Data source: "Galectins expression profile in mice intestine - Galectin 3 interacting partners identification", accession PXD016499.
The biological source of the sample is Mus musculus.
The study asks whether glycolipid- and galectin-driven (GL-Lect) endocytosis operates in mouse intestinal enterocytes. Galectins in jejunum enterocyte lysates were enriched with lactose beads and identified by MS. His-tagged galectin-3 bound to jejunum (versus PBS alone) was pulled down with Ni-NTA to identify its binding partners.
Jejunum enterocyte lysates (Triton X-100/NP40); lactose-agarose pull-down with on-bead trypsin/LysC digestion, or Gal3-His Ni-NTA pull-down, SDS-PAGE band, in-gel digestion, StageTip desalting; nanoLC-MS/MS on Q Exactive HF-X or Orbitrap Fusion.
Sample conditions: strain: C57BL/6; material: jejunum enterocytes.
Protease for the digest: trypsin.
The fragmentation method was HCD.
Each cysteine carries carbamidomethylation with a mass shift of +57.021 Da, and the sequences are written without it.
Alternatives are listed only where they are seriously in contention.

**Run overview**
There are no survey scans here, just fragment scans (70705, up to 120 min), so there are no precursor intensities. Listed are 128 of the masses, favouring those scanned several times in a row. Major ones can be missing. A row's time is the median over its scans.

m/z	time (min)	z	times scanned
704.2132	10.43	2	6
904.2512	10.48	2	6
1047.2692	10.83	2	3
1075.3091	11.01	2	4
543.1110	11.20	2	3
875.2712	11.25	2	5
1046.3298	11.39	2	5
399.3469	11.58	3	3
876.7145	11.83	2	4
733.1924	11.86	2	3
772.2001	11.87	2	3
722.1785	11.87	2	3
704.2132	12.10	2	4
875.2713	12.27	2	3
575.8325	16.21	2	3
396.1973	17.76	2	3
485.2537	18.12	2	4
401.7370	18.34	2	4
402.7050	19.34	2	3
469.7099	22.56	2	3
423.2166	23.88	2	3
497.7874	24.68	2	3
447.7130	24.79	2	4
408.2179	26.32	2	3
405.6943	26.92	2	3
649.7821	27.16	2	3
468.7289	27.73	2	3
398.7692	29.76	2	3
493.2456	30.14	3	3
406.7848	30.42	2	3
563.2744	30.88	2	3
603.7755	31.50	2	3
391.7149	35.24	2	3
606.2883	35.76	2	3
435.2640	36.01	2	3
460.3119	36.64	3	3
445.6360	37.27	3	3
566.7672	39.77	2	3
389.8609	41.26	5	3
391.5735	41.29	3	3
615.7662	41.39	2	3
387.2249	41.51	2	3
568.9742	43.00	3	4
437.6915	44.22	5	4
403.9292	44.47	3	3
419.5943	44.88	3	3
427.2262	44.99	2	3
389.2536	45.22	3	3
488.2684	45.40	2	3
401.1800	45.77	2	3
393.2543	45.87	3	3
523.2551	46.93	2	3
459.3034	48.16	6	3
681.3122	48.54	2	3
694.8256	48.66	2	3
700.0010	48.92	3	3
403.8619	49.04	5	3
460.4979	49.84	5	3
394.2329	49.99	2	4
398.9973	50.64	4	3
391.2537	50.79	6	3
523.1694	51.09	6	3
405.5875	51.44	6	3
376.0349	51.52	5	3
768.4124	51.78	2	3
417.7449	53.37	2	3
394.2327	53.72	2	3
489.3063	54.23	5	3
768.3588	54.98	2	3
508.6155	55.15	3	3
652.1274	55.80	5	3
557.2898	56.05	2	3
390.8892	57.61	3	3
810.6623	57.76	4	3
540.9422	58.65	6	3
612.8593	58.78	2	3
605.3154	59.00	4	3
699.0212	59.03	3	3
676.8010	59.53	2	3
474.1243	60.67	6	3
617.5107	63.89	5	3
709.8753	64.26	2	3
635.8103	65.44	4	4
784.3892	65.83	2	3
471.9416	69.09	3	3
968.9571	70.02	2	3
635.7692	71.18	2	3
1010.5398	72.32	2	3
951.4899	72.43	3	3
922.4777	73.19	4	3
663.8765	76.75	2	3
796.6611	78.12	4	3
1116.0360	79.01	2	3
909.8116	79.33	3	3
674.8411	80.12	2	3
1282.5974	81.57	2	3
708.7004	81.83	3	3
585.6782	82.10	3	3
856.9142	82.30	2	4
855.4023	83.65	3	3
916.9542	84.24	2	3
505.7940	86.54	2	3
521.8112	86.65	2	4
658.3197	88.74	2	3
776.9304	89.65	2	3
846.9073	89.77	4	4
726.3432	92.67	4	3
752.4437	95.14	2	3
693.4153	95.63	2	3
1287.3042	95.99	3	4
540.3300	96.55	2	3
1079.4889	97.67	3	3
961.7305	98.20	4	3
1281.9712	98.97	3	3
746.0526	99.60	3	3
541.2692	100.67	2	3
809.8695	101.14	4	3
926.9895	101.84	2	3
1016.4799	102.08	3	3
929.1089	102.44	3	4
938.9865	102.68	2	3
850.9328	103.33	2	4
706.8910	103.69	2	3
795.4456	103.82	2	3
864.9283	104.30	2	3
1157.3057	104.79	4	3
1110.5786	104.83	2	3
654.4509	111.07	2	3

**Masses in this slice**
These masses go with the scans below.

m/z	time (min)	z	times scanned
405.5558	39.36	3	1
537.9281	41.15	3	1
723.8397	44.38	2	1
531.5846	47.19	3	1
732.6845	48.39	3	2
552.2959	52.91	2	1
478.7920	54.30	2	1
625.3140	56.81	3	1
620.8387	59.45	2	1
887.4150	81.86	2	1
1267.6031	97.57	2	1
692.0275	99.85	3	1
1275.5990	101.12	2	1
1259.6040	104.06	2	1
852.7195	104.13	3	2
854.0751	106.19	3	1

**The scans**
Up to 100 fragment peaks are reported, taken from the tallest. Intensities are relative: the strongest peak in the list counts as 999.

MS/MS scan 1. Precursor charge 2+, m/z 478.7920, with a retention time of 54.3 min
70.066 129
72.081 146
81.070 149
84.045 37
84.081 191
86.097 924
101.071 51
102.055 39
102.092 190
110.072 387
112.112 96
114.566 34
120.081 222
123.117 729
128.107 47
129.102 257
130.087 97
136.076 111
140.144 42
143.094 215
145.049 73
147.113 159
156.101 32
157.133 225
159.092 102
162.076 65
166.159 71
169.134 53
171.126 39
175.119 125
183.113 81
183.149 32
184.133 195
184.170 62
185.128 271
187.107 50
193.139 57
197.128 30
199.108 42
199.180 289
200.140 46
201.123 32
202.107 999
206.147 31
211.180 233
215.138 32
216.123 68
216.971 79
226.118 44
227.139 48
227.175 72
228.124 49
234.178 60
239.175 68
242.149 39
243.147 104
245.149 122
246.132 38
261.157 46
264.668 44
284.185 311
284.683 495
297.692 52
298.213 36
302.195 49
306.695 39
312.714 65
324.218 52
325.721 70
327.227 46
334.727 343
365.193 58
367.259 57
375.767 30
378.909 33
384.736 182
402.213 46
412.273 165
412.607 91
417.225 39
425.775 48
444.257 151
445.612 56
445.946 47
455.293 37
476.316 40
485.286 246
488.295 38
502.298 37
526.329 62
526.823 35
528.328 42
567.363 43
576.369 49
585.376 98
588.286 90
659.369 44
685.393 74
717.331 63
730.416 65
Marked peaks: y1 +K (147.113); y2 +N (261.157); y4 +IQ (502.298); y6 +LD (730.416); b2 +LI (227.175); b4 +LD (455.293); y1-18 (129.102); y1-17 (130.087); y2-18 (243.147); a2 (199.180); Q-17 immonium (84.045); K-17 immonium (84.081); L/I immonium (86.097); Q immonium (101.071)
Peptide matches:
  LILDIQNK 90%

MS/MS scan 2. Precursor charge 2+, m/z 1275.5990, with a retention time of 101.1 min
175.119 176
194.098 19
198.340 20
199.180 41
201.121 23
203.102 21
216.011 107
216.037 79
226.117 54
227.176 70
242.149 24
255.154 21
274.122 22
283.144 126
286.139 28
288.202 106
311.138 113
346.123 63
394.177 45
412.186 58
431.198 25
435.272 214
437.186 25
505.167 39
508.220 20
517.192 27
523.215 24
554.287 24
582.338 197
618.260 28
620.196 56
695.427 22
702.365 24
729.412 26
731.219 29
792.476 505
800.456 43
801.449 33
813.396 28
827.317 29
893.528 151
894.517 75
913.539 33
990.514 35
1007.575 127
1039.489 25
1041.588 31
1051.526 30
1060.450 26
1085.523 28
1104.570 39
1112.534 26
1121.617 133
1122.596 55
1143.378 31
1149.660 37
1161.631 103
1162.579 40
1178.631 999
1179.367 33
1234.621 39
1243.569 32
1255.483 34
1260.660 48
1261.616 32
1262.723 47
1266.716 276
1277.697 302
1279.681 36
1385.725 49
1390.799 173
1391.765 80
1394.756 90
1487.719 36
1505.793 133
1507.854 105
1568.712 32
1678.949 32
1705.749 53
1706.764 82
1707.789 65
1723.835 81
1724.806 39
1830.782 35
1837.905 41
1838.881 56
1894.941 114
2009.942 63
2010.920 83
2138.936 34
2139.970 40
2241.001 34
Marked peaks: y1 +R (175.119); y2 +I (288.202); y3 +F (435.272); y4 +F (582.338); y5 +I (695.427); y6 +P (792.476); y7 +T (893.528); y8 +N (1007.575); y9 +N (1121.617); y10 +G (1178.631); y11 +V (1277.697); y12 +L (1390.799); y13 +D (1505.793); y15 +NW[Dioxidation] (1837.905); y16 +G (1894.941); y17 +D (2009.942); b2 +FY (311.138); b3 +T (412.186); b7 (827.317); y9-17 (1104.570); y11-17 (1260.660); b3-18 (394.177); b4-18 (523.215); b9-17 (1143.378); b10-18 (1255.483); a2 (283.144); int. TED (346.123); int. DGNW[Dioxidation] (505.167)
Peptide matches:
  FYTEDGNW[Dioxidation]DLVGNNTPIFFIR 90%

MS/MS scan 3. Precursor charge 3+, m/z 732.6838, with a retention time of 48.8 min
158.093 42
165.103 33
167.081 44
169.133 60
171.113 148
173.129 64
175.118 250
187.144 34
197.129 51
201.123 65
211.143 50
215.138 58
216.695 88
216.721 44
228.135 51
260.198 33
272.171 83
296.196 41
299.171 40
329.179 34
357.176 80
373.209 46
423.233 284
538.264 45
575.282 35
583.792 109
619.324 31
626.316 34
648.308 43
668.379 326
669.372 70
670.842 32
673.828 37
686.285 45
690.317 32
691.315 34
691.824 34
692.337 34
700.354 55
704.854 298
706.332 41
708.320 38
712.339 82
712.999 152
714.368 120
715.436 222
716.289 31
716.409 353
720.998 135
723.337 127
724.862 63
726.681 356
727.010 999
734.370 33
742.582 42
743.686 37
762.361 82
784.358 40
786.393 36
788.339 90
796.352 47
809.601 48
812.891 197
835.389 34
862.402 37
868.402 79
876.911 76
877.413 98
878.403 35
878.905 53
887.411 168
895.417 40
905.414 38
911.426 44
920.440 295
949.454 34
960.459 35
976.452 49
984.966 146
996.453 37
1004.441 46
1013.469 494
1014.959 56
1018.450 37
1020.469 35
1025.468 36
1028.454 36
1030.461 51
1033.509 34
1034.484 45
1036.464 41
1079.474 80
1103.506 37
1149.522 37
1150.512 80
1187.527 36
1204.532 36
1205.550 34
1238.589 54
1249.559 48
Marked peaks: y1 +R (175.118); y3 +FT (423.233); y4 +D (538.264); y6 +EE (796.352); y9(2+) +ITR (583.792); y10(2+) +E (648.308); y11(2+) +I (704.854); y12(2+) +D (762.361); y13(2+) +T (812.891); y14(2+) +Q (876.911); y15(2+) +S (920.440); y16(2+) +E (984.966); y17(2+) +G (1013.469); b1 +[Acetyl]-K (171.113); b2 +G (228.135); b3 +E (357.176); b7 (788.339); b9 +IE (1030.461); b15(2+) (887.411); y1-17 (158.093); y8-17 (1036.464); y9-17(2+) (575.282); y14-17(2+) (868.402); y15-18(2+) (911.426); y16-17(2+) (976.452); b12-17(2+) (692.337); b15-18(2+) (878.403); b15-17(2+) (878.905); a3 (329.179); p-18(3+) (726.681); p-17(3+) (727.010); int. IT-28 (187.144); int. IT-18 (197.129); int. IT (215.138); y14(2+) M+1 (877.413)
Peptide matches:
  [Acetyl]-KGESQTDIEITREEDFTR 90%

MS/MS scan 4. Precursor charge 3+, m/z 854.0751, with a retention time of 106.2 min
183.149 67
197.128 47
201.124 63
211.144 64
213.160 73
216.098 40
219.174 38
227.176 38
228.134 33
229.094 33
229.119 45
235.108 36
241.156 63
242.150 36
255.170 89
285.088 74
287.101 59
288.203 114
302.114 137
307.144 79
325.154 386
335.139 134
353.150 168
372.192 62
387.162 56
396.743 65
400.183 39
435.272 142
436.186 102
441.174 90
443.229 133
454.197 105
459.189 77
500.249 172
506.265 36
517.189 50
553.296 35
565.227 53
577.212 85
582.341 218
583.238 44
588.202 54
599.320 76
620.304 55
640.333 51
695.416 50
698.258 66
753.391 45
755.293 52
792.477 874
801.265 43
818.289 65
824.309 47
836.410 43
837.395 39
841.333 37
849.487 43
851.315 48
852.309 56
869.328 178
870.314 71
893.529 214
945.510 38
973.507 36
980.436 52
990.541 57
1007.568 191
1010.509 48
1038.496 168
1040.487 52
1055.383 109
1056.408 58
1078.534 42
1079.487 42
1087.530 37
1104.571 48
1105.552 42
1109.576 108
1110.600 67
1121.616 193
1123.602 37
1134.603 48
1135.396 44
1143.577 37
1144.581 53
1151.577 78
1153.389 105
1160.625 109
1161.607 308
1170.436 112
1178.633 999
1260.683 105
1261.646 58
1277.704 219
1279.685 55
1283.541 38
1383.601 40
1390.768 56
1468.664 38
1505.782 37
Compared with scan 2, the neutral mass is about 10.02 Da heavier. Shared peaks include scan 2's y4, y5, y6, y7, y8, y9, y10 and y11.
Marked peaks: y2 +IR (288.203); y3 +F (435.272); y4 +F (582.341); y5 +I (695.416); y6 +P (792.477); y6(2+) (396.743); y7 +T (893.529); y8 +N (1007.568); y9 +N (1121.616); y10 +G (1178.633); y11 +V (1277.704); y12 +L (1390.768); b2 +[Acetyl]-FY (353.150); b3 +T (454.197); b4 +E (583.238); b5 +D (698.258); b6 +G (755.293); b7 +N (869.328); b9 +WD (1170.436); b10 +L (1283.541); y8-17 (990.541); y9-17 (1104.571); y10-18 (1160.625); y10-17 (1161.607); y11-17 (1260.683); b2-18 (335.139); b3-18 (436.186); b4-18 (565.227); b7-18 (851.315); b7-17 (852.309); b9-17 (1153.389); a2 (325.154); a7 (841.333); int. PI-28 (183.149); int. DL-28 (201.124); int. PI (211.144); int. LV (213.160); int. NT (216.098); int. NN (229.094); int. DL (229.119); int. DGN (287.101); int. WD (302.114); int. GNNT (387.162)
Peptide matches:
  [Acetyl]-FYTEDGNWDLVGNNTPIFFIR 85%

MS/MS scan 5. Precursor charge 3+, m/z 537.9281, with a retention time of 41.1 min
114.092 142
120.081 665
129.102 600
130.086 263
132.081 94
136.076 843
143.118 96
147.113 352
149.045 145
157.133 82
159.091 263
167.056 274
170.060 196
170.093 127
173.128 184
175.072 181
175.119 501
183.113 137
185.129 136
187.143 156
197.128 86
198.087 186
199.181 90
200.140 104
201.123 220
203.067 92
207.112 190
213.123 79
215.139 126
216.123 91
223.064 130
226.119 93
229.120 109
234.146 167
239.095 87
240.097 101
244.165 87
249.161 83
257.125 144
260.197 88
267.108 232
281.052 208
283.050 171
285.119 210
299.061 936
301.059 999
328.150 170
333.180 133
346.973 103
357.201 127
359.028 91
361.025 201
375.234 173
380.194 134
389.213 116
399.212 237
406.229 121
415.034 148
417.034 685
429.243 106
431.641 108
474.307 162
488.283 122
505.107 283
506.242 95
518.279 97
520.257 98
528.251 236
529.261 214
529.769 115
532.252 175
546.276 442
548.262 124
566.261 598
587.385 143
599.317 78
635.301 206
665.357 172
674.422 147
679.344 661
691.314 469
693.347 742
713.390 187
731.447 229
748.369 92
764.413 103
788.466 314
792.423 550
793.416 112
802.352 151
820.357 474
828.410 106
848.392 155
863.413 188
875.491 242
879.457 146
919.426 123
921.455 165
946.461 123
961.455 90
Marked peaks: y1 +R (175.119); y3 +SH (399.212); y4 +E (528.251); y5 +Y (691.314); y6 +E (820.357); y7 +V (919.426); b5 (546.276); b6 +F (693.347); b7 +V (792.423); b8 +E (921.455); y6-18 (802.352); b4-18(2+) (229.120); a5 (518.279); p-17(3+) (532.252); F immonium (120.081); Y immonium (136.076)
Peptide matches:
  NRGFAFVEYESHR 99%

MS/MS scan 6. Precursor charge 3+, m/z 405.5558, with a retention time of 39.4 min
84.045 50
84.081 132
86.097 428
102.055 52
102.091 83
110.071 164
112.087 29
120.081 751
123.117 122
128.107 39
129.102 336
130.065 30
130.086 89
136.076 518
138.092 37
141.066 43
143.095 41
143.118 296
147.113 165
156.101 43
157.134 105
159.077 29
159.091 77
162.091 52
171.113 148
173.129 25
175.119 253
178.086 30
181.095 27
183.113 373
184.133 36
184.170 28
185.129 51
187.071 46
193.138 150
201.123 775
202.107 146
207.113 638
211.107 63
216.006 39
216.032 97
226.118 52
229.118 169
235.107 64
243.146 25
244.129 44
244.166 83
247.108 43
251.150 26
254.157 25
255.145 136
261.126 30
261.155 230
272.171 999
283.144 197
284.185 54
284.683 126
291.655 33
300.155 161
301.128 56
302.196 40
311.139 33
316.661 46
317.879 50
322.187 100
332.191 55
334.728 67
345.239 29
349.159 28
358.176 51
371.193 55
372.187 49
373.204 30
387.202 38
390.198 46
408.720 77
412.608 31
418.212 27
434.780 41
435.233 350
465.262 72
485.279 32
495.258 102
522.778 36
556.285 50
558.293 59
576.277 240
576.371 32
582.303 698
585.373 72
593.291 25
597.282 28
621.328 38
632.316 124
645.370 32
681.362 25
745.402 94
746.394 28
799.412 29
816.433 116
Marked peaks: y1 +K (147.113); y2 +N (261.155); y3 +A (332.191); y4 +Y (495.258); y5 +H (632.316); y5(2+) (316.661); y6 +L (745.402); y6(2+) (373.204); y7 +A (816.433); y7(2+) (408.720); y8(2+) +I (465.262); y9(2+) +D (522.778); y10(2+) +A (558.293); b2 +VA (171.113); y1-18 (129.102); y1-17 (130.086); y2-18 (243.146); y2-17 (244.129); y7-17 (799.412); a2 (143.118); int. ADI (300.155); int. ALH (322.187); int. ADIA (371.193); K-17 immonium (84.081); L/I immonium (86.097); H immonium (110.071); Y immonium (136.076)
Peptide matches:
  VADIALHYANK 99%

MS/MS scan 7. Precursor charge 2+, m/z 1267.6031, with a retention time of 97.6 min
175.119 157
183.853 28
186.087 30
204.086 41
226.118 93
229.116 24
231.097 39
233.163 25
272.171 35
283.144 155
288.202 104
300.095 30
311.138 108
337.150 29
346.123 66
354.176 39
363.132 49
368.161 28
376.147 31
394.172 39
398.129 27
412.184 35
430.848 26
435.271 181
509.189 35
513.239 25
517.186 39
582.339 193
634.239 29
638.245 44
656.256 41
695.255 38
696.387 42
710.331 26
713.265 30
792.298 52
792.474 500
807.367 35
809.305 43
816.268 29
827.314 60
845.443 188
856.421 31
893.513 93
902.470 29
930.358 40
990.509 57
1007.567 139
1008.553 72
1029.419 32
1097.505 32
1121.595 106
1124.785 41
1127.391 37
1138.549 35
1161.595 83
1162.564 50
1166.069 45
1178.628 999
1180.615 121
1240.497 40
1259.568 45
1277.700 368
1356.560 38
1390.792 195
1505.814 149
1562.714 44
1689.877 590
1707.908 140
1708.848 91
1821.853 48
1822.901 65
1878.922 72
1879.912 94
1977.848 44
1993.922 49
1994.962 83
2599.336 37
Against scan 2, this peptide measures about 15.99 Da lighter. Shared peaks include scan 2's y6, y7, y8, y9, y10, y11, y12 and y13. Shifted by that mass: scan 2's y16 to 1878.922.
Marked peaks: y1 +R (175.119); y2 +I (288.202); y3 +F (435.271); y4 +F (582.339); y6 +PI (792.474); y7 +T (893.513); y8 +N (1007.567); y9 +N (1121.595); y10 +G (1178.628); y11 +V (1277.700); y12 +L (1390.792); y13 +D (1505.814); y14 +W[Oxidation] (1707.908); y16 +GN (1878.922); b2 +FY (311.138); b3 +T (412.184); b5 +ED (656.256); b6 +G (713.265); b7 +N (827.314); b11 (1356.560); y10-17 (1161.595); y14-18 (1689.877); y14-18(2+) (845.443); y15-18(2+) (902.470); b3-18 (394.172); b5-18 (638.245); b6-18 (695.255); b7-18 (809.305); b9-17 (1127.391); b10-17 (1240.497); a2 (283.144); int. DL (229.116); int. TE (231.097); int. TED (346.123); int. YTED (509.189); y16 M+1 (1879.912)
Peptide matches:
  FYTEDGNW[Oxidation]DLVGNNTPIFFIR 90%

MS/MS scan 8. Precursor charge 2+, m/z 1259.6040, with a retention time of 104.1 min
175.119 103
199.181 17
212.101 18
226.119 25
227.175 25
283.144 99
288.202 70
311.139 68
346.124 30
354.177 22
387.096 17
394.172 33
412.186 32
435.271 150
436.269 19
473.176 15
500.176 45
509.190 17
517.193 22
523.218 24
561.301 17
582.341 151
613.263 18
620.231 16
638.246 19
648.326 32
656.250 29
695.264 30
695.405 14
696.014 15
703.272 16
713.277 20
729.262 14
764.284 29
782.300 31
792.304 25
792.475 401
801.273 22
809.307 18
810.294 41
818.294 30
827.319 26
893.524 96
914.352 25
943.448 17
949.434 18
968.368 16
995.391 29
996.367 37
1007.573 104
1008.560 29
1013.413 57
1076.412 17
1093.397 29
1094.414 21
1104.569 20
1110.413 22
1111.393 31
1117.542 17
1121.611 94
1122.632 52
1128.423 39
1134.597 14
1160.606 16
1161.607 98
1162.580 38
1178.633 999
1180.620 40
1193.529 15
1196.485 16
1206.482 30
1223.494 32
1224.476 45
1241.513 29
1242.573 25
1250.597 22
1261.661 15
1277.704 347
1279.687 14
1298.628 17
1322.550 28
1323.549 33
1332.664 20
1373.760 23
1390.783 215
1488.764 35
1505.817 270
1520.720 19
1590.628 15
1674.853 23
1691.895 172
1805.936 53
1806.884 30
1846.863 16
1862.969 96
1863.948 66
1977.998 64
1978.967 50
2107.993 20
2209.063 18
Against scan 7, the neutral mass is about 16.00 Da lighter. Shared peaks include scan 7's y6, y7, y8, y9, y10, y11, y12 and y13. Shifted by that mass: scan 7's y14 to 1691.895.
Marked peaks: y1 +R (175.119); y2 +I (288.202); y3 +F (435.271); y4 +F (582.341); y6 +PI (792.475); y7 +T (893.524); y8 +N (1007.573); y9 +N (1121.611); y10 +G (1178.633); y11 +V (1277.704); y12 +L (1390.783); y13 +D (1505.817); y14 +W (1691.895); y15 +N (1805.936); y16 +G (1862.969); y17 +D (1977.998); b2 +FY (311.139); b3 +T (412.186); b5 +ED (656.250); b6 +G (713.277); b7 +N (827.319); b8 +W (1013.413); b9 +D (1128.423); b10 +L (1241.513); y9-17 (1104.569); y10-18 (1160.606); y10-17 (1161.607); y12-17 (1373.760); y14-17 (1674.853); b3-18 (394.172); b4-18 (523.218); b5-18 (638.246); b6-18 (695.264); b7-18 (809.307); b7-17 (810.294); b8-18 (995.391); b8-17 (996.367); b9-18 (1110.413); b9-17 (1111.393); b10-18 (1223.494); b10-17 (1224.476); b11-17 (1323.549); a2 (283.144); p-18(2+) (1250.597); int. TED (346.124); int. DGNW (473.176); int. YTED (509.190)
Peptide matches:
  FYTEDGNWDLVGNNTPIFFIR 99%

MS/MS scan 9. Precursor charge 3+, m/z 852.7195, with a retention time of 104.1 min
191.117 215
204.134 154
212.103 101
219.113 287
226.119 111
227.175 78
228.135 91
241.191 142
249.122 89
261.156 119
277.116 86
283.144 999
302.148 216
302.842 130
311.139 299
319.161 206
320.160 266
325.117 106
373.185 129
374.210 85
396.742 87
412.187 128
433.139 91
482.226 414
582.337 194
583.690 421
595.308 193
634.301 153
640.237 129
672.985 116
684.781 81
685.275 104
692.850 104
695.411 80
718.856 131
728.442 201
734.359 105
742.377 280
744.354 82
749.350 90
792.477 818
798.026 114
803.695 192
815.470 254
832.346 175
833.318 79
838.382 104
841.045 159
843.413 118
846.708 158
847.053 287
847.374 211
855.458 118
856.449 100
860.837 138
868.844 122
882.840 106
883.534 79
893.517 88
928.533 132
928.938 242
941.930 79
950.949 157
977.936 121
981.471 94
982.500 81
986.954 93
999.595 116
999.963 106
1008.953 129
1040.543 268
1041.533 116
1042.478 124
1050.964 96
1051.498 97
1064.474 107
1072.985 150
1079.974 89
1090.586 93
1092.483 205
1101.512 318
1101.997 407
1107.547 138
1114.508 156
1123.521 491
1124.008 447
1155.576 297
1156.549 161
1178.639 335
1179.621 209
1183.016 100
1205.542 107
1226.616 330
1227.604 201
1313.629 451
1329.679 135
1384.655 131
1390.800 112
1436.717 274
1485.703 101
Marked peaks: y4 (582.337); y5 +I (695.411); y6 +P (792.477); y6(2+) (396.742); y7 +T (893.517); y10 +GNN (1178.639); y12 +LV (1390.800); y16(2+) (950.949); y18(2+) +ED (1072.985); y19(2+) +T (1123.521); y20(3+) +Y (803.695); b2 +FY (311.139); b3 +T (412.187); y17-17(2+) (999.963); y18-17(2+) (1064.474); y19-18(2+) (1114.508); a2 (283.144); p-18(3+) (846.708); p-17(3+) (847.053)
Peptide matches:
  FYTEDGNWDLVGNNTPIFFIR and a calcium ion in place of two protons (+37.947 Da), position not fixed by the fragments 40%

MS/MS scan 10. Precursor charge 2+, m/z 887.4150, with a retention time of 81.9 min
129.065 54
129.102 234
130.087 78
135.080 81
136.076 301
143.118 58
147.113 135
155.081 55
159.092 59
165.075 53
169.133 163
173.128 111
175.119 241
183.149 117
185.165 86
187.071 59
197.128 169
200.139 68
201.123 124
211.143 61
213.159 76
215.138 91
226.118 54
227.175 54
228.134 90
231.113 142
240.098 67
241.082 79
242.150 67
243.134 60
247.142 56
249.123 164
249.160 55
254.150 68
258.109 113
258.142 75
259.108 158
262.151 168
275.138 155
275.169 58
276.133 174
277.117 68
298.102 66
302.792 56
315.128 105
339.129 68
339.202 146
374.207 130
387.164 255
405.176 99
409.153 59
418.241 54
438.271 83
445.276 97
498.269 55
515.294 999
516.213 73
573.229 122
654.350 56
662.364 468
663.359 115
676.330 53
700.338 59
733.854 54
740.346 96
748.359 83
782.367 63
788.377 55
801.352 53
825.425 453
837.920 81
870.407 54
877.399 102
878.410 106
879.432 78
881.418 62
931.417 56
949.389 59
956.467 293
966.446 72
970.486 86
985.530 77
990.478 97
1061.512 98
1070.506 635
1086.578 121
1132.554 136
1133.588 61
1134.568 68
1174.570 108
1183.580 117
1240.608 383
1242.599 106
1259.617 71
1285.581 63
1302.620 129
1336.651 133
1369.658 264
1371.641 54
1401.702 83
Marked peaks: y1 +R (175.119); y2 +S (262.151); y4 +GV (418.241); y5 +P (515.294); y6 +F (662.364); y7 +Y (825.425); y8 +M (956.467); y9 +N (1070.506); y10 +L (1183.580); y11 +G (1240.608); y12 +E (1369.658); b2 +EF (277.117); b3 +Q (405.176); y5-17 (498.269); y12-18(2+) (676.330); b2-18 (259.108); b3-18 (387.164); b4-18 (516.213); b5-18 (573.229); a2 (249.123); p-18(2+) (878.410); int. PG (155.081); int. EG (187.071); int. LN-28 (200.139); int. LN (228.134); int. QE-18 (240.098); int. PGV (254.150); int. QE (258.109); int. FQ (276.133); int. QEG (315.128); int. NMY (409.153); Y immonium (136.076)
Peptide matches:
  EFQEGLNMYFPGVSR 99%

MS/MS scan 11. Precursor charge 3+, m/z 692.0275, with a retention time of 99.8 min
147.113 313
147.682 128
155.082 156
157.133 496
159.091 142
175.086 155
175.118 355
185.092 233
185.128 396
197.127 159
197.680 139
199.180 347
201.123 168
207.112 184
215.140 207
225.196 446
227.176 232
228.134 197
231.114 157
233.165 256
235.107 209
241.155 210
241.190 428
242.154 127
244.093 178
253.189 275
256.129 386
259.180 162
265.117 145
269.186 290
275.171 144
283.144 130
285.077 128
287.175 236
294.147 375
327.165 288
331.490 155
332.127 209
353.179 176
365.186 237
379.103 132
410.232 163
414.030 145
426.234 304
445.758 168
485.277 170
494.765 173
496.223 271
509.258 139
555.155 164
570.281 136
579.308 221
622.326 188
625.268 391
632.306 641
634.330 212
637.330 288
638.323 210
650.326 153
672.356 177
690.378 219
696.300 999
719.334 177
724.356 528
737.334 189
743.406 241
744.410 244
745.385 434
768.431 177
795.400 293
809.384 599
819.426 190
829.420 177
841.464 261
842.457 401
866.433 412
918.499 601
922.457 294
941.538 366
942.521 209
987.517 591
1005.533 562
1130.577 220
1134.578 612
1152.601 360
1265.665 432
Marked peaks: y1 +K (147.113); y2 +M[Oxidation] (294.147); y3 +A (365.186); y4 +M (496.223); y5 +E (625.268); y6 +A (696.300); y7 +L (809.384); y8 +L (922.457); b2 +[Acetyl]-LL (269.186); b7 (819.426); b8 +V (918.499); b9 +S (1005.533); b10 +F (1152.601); b11 +L (1265.665); y6-64 (632.306); y10-17(2+) (570.281); b6-18 (744.410); b6-17 (745.385); b9-18 (987.517); b9-17(2+) (494.765); b10-18 (1134.578); a2 (241.190); int. AEM (332.127)
Peptide matches:
  [Acetyl]-LLVEHQGVSFLLAEMAM[Oxidation]K 60%

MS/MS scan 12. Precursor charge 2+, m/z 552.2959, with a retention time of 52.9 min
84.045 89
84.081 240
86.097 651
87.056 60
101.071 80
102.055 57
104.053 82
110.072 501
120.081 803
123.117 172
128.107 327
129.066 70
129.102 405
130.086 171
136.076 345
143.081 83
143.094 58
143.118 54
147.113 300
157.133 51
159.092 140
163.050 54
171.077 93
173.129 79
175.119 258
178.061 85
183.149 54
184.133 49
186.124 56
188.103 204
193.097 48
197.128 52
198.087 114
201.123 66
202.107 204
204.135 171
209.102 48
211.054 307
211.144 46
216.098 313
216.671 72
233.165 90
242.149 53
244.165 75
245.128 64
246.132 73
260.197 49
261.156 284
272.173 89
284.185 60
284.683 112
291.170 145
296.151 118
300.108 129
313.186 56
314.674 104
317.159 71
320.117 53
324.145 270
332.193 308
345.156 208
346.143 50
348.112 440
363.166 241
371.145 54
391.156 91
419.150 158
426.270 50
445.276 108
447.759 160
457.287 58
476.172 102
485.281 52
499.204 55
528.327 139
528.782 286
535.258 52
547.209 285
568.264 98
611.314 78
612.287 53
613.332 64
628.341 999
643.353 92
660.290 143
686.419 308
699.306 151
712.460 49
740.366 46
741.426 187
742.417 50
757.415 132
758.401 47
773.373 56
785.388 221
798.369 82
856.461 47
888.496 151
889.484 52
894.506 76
Marked peaks: y1 +R (175.119); y5 (628.341); y5(2+) (314.674); y6 +I (741.426); y7 +F (888.496); b2 +NT (216.098); b3 +F (363.166); y5-17 (611.314); b2-18 (198.087); b3-18 (345.156); b3-17 (346.143); a1 (87.056); a2 (188.103); E-18 immonium (84.045); L/I immonium (86.097); E immonium (102.055); F immonium (120.081)
Peptide matches:
  NTFIPLNER 90%
Probable second peptide in the scan: HWPFMVVNDAGRPK [z=3] - y1 (147.113); y2 (244.165); b2 (324.145); y4 (457.287); y5 (528.327); b4 (568.264); y6 (643.353); b5 (699.306); y8 (856.461)

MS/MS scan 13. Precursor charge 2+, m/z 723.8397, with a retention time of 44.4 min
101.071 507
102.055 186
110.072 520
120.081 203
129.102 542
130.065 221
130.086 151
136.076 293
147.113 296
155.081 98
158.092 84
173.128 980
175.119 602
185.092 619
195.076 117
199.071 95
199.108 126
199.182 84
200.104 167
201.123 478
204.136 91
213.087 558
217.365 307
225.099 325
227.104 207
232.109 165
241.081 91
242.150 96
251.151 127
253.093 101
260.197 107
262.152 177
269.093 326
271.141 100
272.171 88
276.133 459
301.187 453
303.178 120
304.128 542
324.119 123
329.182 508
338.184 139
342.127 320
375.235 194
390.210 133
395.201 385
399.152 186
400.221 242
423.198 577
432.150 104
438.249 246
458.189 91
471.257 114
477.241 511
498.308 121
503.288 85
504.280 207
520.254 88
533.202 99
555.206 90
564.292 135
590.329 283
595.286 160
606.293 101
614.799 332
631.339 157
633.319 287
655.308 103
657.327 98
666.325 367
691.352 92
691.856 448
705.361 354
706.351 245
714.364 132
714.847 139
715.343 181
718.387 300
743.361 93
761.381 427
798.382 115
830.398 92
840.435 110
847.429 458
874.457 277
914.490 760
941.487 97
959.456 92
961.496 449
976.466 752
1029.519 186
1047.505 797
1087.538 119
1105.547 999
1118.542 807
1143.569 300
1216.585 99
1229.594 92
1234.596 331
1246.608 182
Marked peaks: y1 +R (175.119); y3 +SL (375.235); y4 +E (504.280); y5 +E (633.319); y6 +Q (761.381); y7 +L (874.457); y8 +S (961.496); y10 +GS (1105.547); y11 +E (1234.596); y12(2+) +P (666.325); b2 +DP (213.087); b3 +E (342.127); b4 +G (399.152); y1-17 (158.092); y6-18 (743.361); y10-18 (1087.538); y11-18 (1216.585); y12-18(2+) (657.327); b2-18 (195.076); b3-18 (324.119); b6-18 (555.206); a2 (185.092); int. SLQ (329.182); int. PEGSS (458.189); Q immonium (101.071); E immonium (102.055)
Peptide matches:
  DPEGSSLQEESLR 99%

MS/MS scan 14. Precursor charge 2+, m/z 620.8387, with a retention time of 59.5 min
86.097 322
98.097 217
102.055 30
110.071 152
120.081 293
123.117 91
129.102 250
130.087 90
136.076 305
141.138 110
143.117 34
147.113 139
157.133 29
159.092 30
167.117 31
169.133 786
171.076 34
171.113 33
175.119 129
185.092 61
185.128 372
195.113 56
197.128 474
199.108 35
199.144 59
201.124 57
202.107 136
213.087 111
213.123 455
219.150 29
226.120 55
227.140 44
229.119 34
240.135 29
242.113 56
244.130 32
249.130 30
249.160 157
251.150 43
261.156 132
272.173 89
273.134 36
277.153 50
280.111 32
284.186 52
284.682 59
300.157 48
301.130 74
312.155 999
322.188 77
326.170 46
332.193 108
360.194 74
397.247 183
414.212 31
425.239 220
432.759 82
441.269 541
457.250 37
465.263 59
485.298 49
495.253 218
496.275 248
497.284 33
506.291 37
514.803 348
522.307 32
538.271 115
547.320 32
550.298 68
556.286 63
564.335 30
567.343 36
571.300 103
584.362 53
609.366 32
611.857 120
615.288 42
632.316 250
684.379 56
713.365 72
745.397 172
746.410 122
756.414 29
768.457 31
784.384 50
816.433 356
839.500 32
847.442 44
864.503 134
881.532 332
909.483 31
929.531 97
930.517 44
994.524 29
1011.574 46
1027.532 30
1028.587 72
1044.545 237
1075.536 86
Against scan 6, the neutral mass is about 26.02 Da heavier. The peaks in common include scan 6's y1, y2, y3, y4, y5, y6, y7 and y8(2+). Shifted by that mass: scan 6's b2 to 197.128.
Marked peaks: y1 +K (147.113); y2 +N (261.156); y3 +A (332.193); y4 +Y (495.253); y5 +H (632.316); y6 +L (745.397); y7 +A (816.433); y8 +I (929.531); y8(2+) (465.263); y9 +D (1044.545); b2 +[Delta:H(2)C(2)]-VA (197.128); b3 +D (312.155); b4 +I (425.239); b5 +A (496.275); b6 +L (609.366); b7 +H (746.410); b8 +Y (909.483); y1-18 (129.102); y1-17 (130.087); y2-17 (244.130); y5-17 (615.288); y9-17 (1027.532); a1 (98.097); a2 (169.133); a4 (397.247); int. IA-28 (157.133); int. IA (185.128); int. DI-28 (201.124); int. DI (229.119); int. LH (251.150); int. HY-28 (273.134); int. ADI (300.157); int. HY (301.130); int. ALH (322.188); int. LHY (414.212); L/I immonium (86.097); H immonium (110.071); Y immonium (136.076)
Peptide matches:
  [Delta:H(2)C(2)]-VADIALHYANK 80%

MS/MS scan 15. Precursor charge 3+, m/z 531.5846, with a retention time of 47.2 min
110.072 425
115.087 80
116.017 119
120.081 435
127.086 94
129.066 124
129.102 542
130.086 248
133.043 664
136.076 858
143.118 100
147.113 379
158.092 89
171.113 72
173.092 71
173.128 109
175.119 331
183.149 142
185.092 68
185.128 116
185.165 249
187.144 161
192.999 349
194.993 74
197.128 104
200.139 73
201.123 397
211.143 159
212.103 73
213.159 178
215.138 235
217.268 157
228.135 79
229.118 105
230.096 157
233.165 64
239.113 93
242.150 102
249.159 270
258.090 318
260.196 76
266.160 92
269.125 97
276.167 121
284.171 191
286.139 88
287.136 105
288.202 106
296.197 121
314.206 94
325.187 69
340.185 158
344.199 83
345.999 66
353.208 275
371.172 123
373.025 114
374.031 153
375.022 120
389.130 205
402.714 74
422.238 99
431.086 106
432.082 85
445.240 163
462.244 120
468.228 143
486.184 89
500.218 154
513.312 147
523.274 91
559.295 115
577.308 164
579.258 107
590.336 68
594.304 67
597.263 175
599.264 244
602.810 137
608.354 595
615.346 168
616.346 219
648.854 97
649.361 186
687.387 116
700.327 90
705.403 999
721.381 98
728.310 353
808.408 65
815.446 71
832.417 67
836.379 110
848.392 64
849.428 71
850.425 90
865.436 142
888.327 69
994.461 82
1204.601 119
Marked peaks: y1 +K (147.113); y2 +H (284.171); y5 +PNI (608.354); y6 +P (705.403); y6(2+) (353.208); y7 +C (865.436); y8 +E (994.461); y10 +PL (1204.601); y10(2+) (602.810); b3 +MPC (389.130); b4 +P (486.184); b5 +L (599.264); b6 +E (728.310); b7 +C (888.327); y1-18 (129.102); y1-17 (130.086); y2-18 (266.160); y10-17(2+) (594.304); int. PNI (325.187); int. PLE (340.185); int. CPL (371.172); int. PPNI (422.238); int. PNIH (462.244); int. PCPL (468.228); int. CPLE (500.218); int. PPNIH (559.295); H immonium (110.072); C(cam) immonium (133.043)
Peptide matches:
  MPCPLECPPNIHK 99%

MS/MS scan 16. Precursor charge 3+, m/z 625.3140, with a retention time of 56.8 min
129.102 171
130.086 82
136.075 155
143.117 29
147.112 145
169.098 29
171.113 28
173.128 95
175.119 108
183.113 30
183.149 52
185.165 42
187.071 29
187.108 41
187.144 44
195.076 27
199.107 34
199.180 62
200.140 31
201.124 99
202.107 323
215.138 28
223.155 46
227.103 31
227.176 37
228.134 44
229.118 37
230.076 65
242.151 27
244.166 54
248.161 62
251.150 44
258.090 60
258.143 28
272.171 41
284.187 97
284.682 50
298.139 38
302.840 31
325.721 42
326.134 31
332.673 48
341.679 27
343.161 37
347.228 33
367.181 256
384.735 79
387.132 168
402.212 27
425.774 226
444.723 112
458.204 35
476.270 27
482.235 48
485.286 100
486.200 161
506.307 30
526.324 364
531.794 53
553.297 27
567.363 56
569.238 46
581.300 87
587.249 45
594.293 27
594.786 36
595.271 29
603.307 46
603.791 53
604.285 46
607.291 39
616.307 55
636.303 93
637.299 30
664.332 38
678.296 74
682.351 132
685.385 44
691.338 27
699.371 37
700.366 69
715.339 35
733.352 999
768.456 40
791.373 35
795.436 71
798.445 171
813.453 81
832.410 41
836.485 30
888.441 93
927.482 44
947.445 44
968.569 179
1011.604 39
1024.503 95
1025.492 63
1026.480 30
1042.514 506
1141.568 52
Marked peaks: y1 +K (147.112); y2 +T (248.161); y3 +V (347.228); y4 +E (476.270); y5 +C (636.303); y6 +P (733.352); y6(2+) (367.181); y7 +V (832.410); y8 +D (947.445); b6 (700.366); b7 +L (813.453); b8 +N (927.482); b9 +D (1042.514); b10 +V (1141.568); y1-18 (129.102); y1-17 (130.086); y6-18 (715.339); b3-18 (326.134); b4-18 (482.235); b5-18 (581.300); b6-18 (682.351); b6-18(2+) (341.679); b7-18 (795.436); b9-18 (1024.503); b9-17 (1025.492); int. LND (343.161); int. PCE (387.132); int. VPCE (486.200); int. PCEVT (587.249)
Peptide matches:
  EDVRVTLNDVPCEVTK 99%

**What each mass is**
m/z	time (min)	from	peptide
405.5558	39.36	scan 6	VADIALHYANK
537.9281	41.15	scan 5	NRGFAFVEYESHR
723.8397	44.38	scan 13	DPEGSSLQEESLR
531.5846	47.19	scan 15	MPCPLECPPNIHK
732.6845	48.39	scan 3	[Acetyl]-KGESQTDIEITREEDFTR
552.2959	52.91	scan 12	NTFIPLNER
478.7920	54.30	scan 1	LILDIQNK
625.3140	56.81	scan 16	EDVRVTLNDVPCEVTK
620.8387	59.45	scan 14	[Delta:H(2)C(2)]-VADIALHYANK (uncertain)
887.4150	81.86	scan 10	EFQEGLNMYFPGVSR
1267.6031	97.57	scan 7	FYTEDGNW[Oxidation]DLVGNNTPIFFIR
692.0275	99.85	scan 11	[Acetyl]-LLVEHQGVSFLLAEMAM[Oxidation]K (uncertain)
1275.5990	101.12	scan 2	FYTEDGNW[Dioxidation]DLVGNNTPIFFIR
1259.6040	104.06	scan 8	FYTEDGNWDLVGNNTPIFFIR
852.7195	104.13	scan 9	FYTEDGNWDLVGNNTPIFFIR and a calcium ion in place of two protons (+37.947 Da), position not fixed by the fragments (only a guess)
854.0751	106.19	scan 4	[Acetyl]-FYTEDGNWDLVGNNTPIFFIR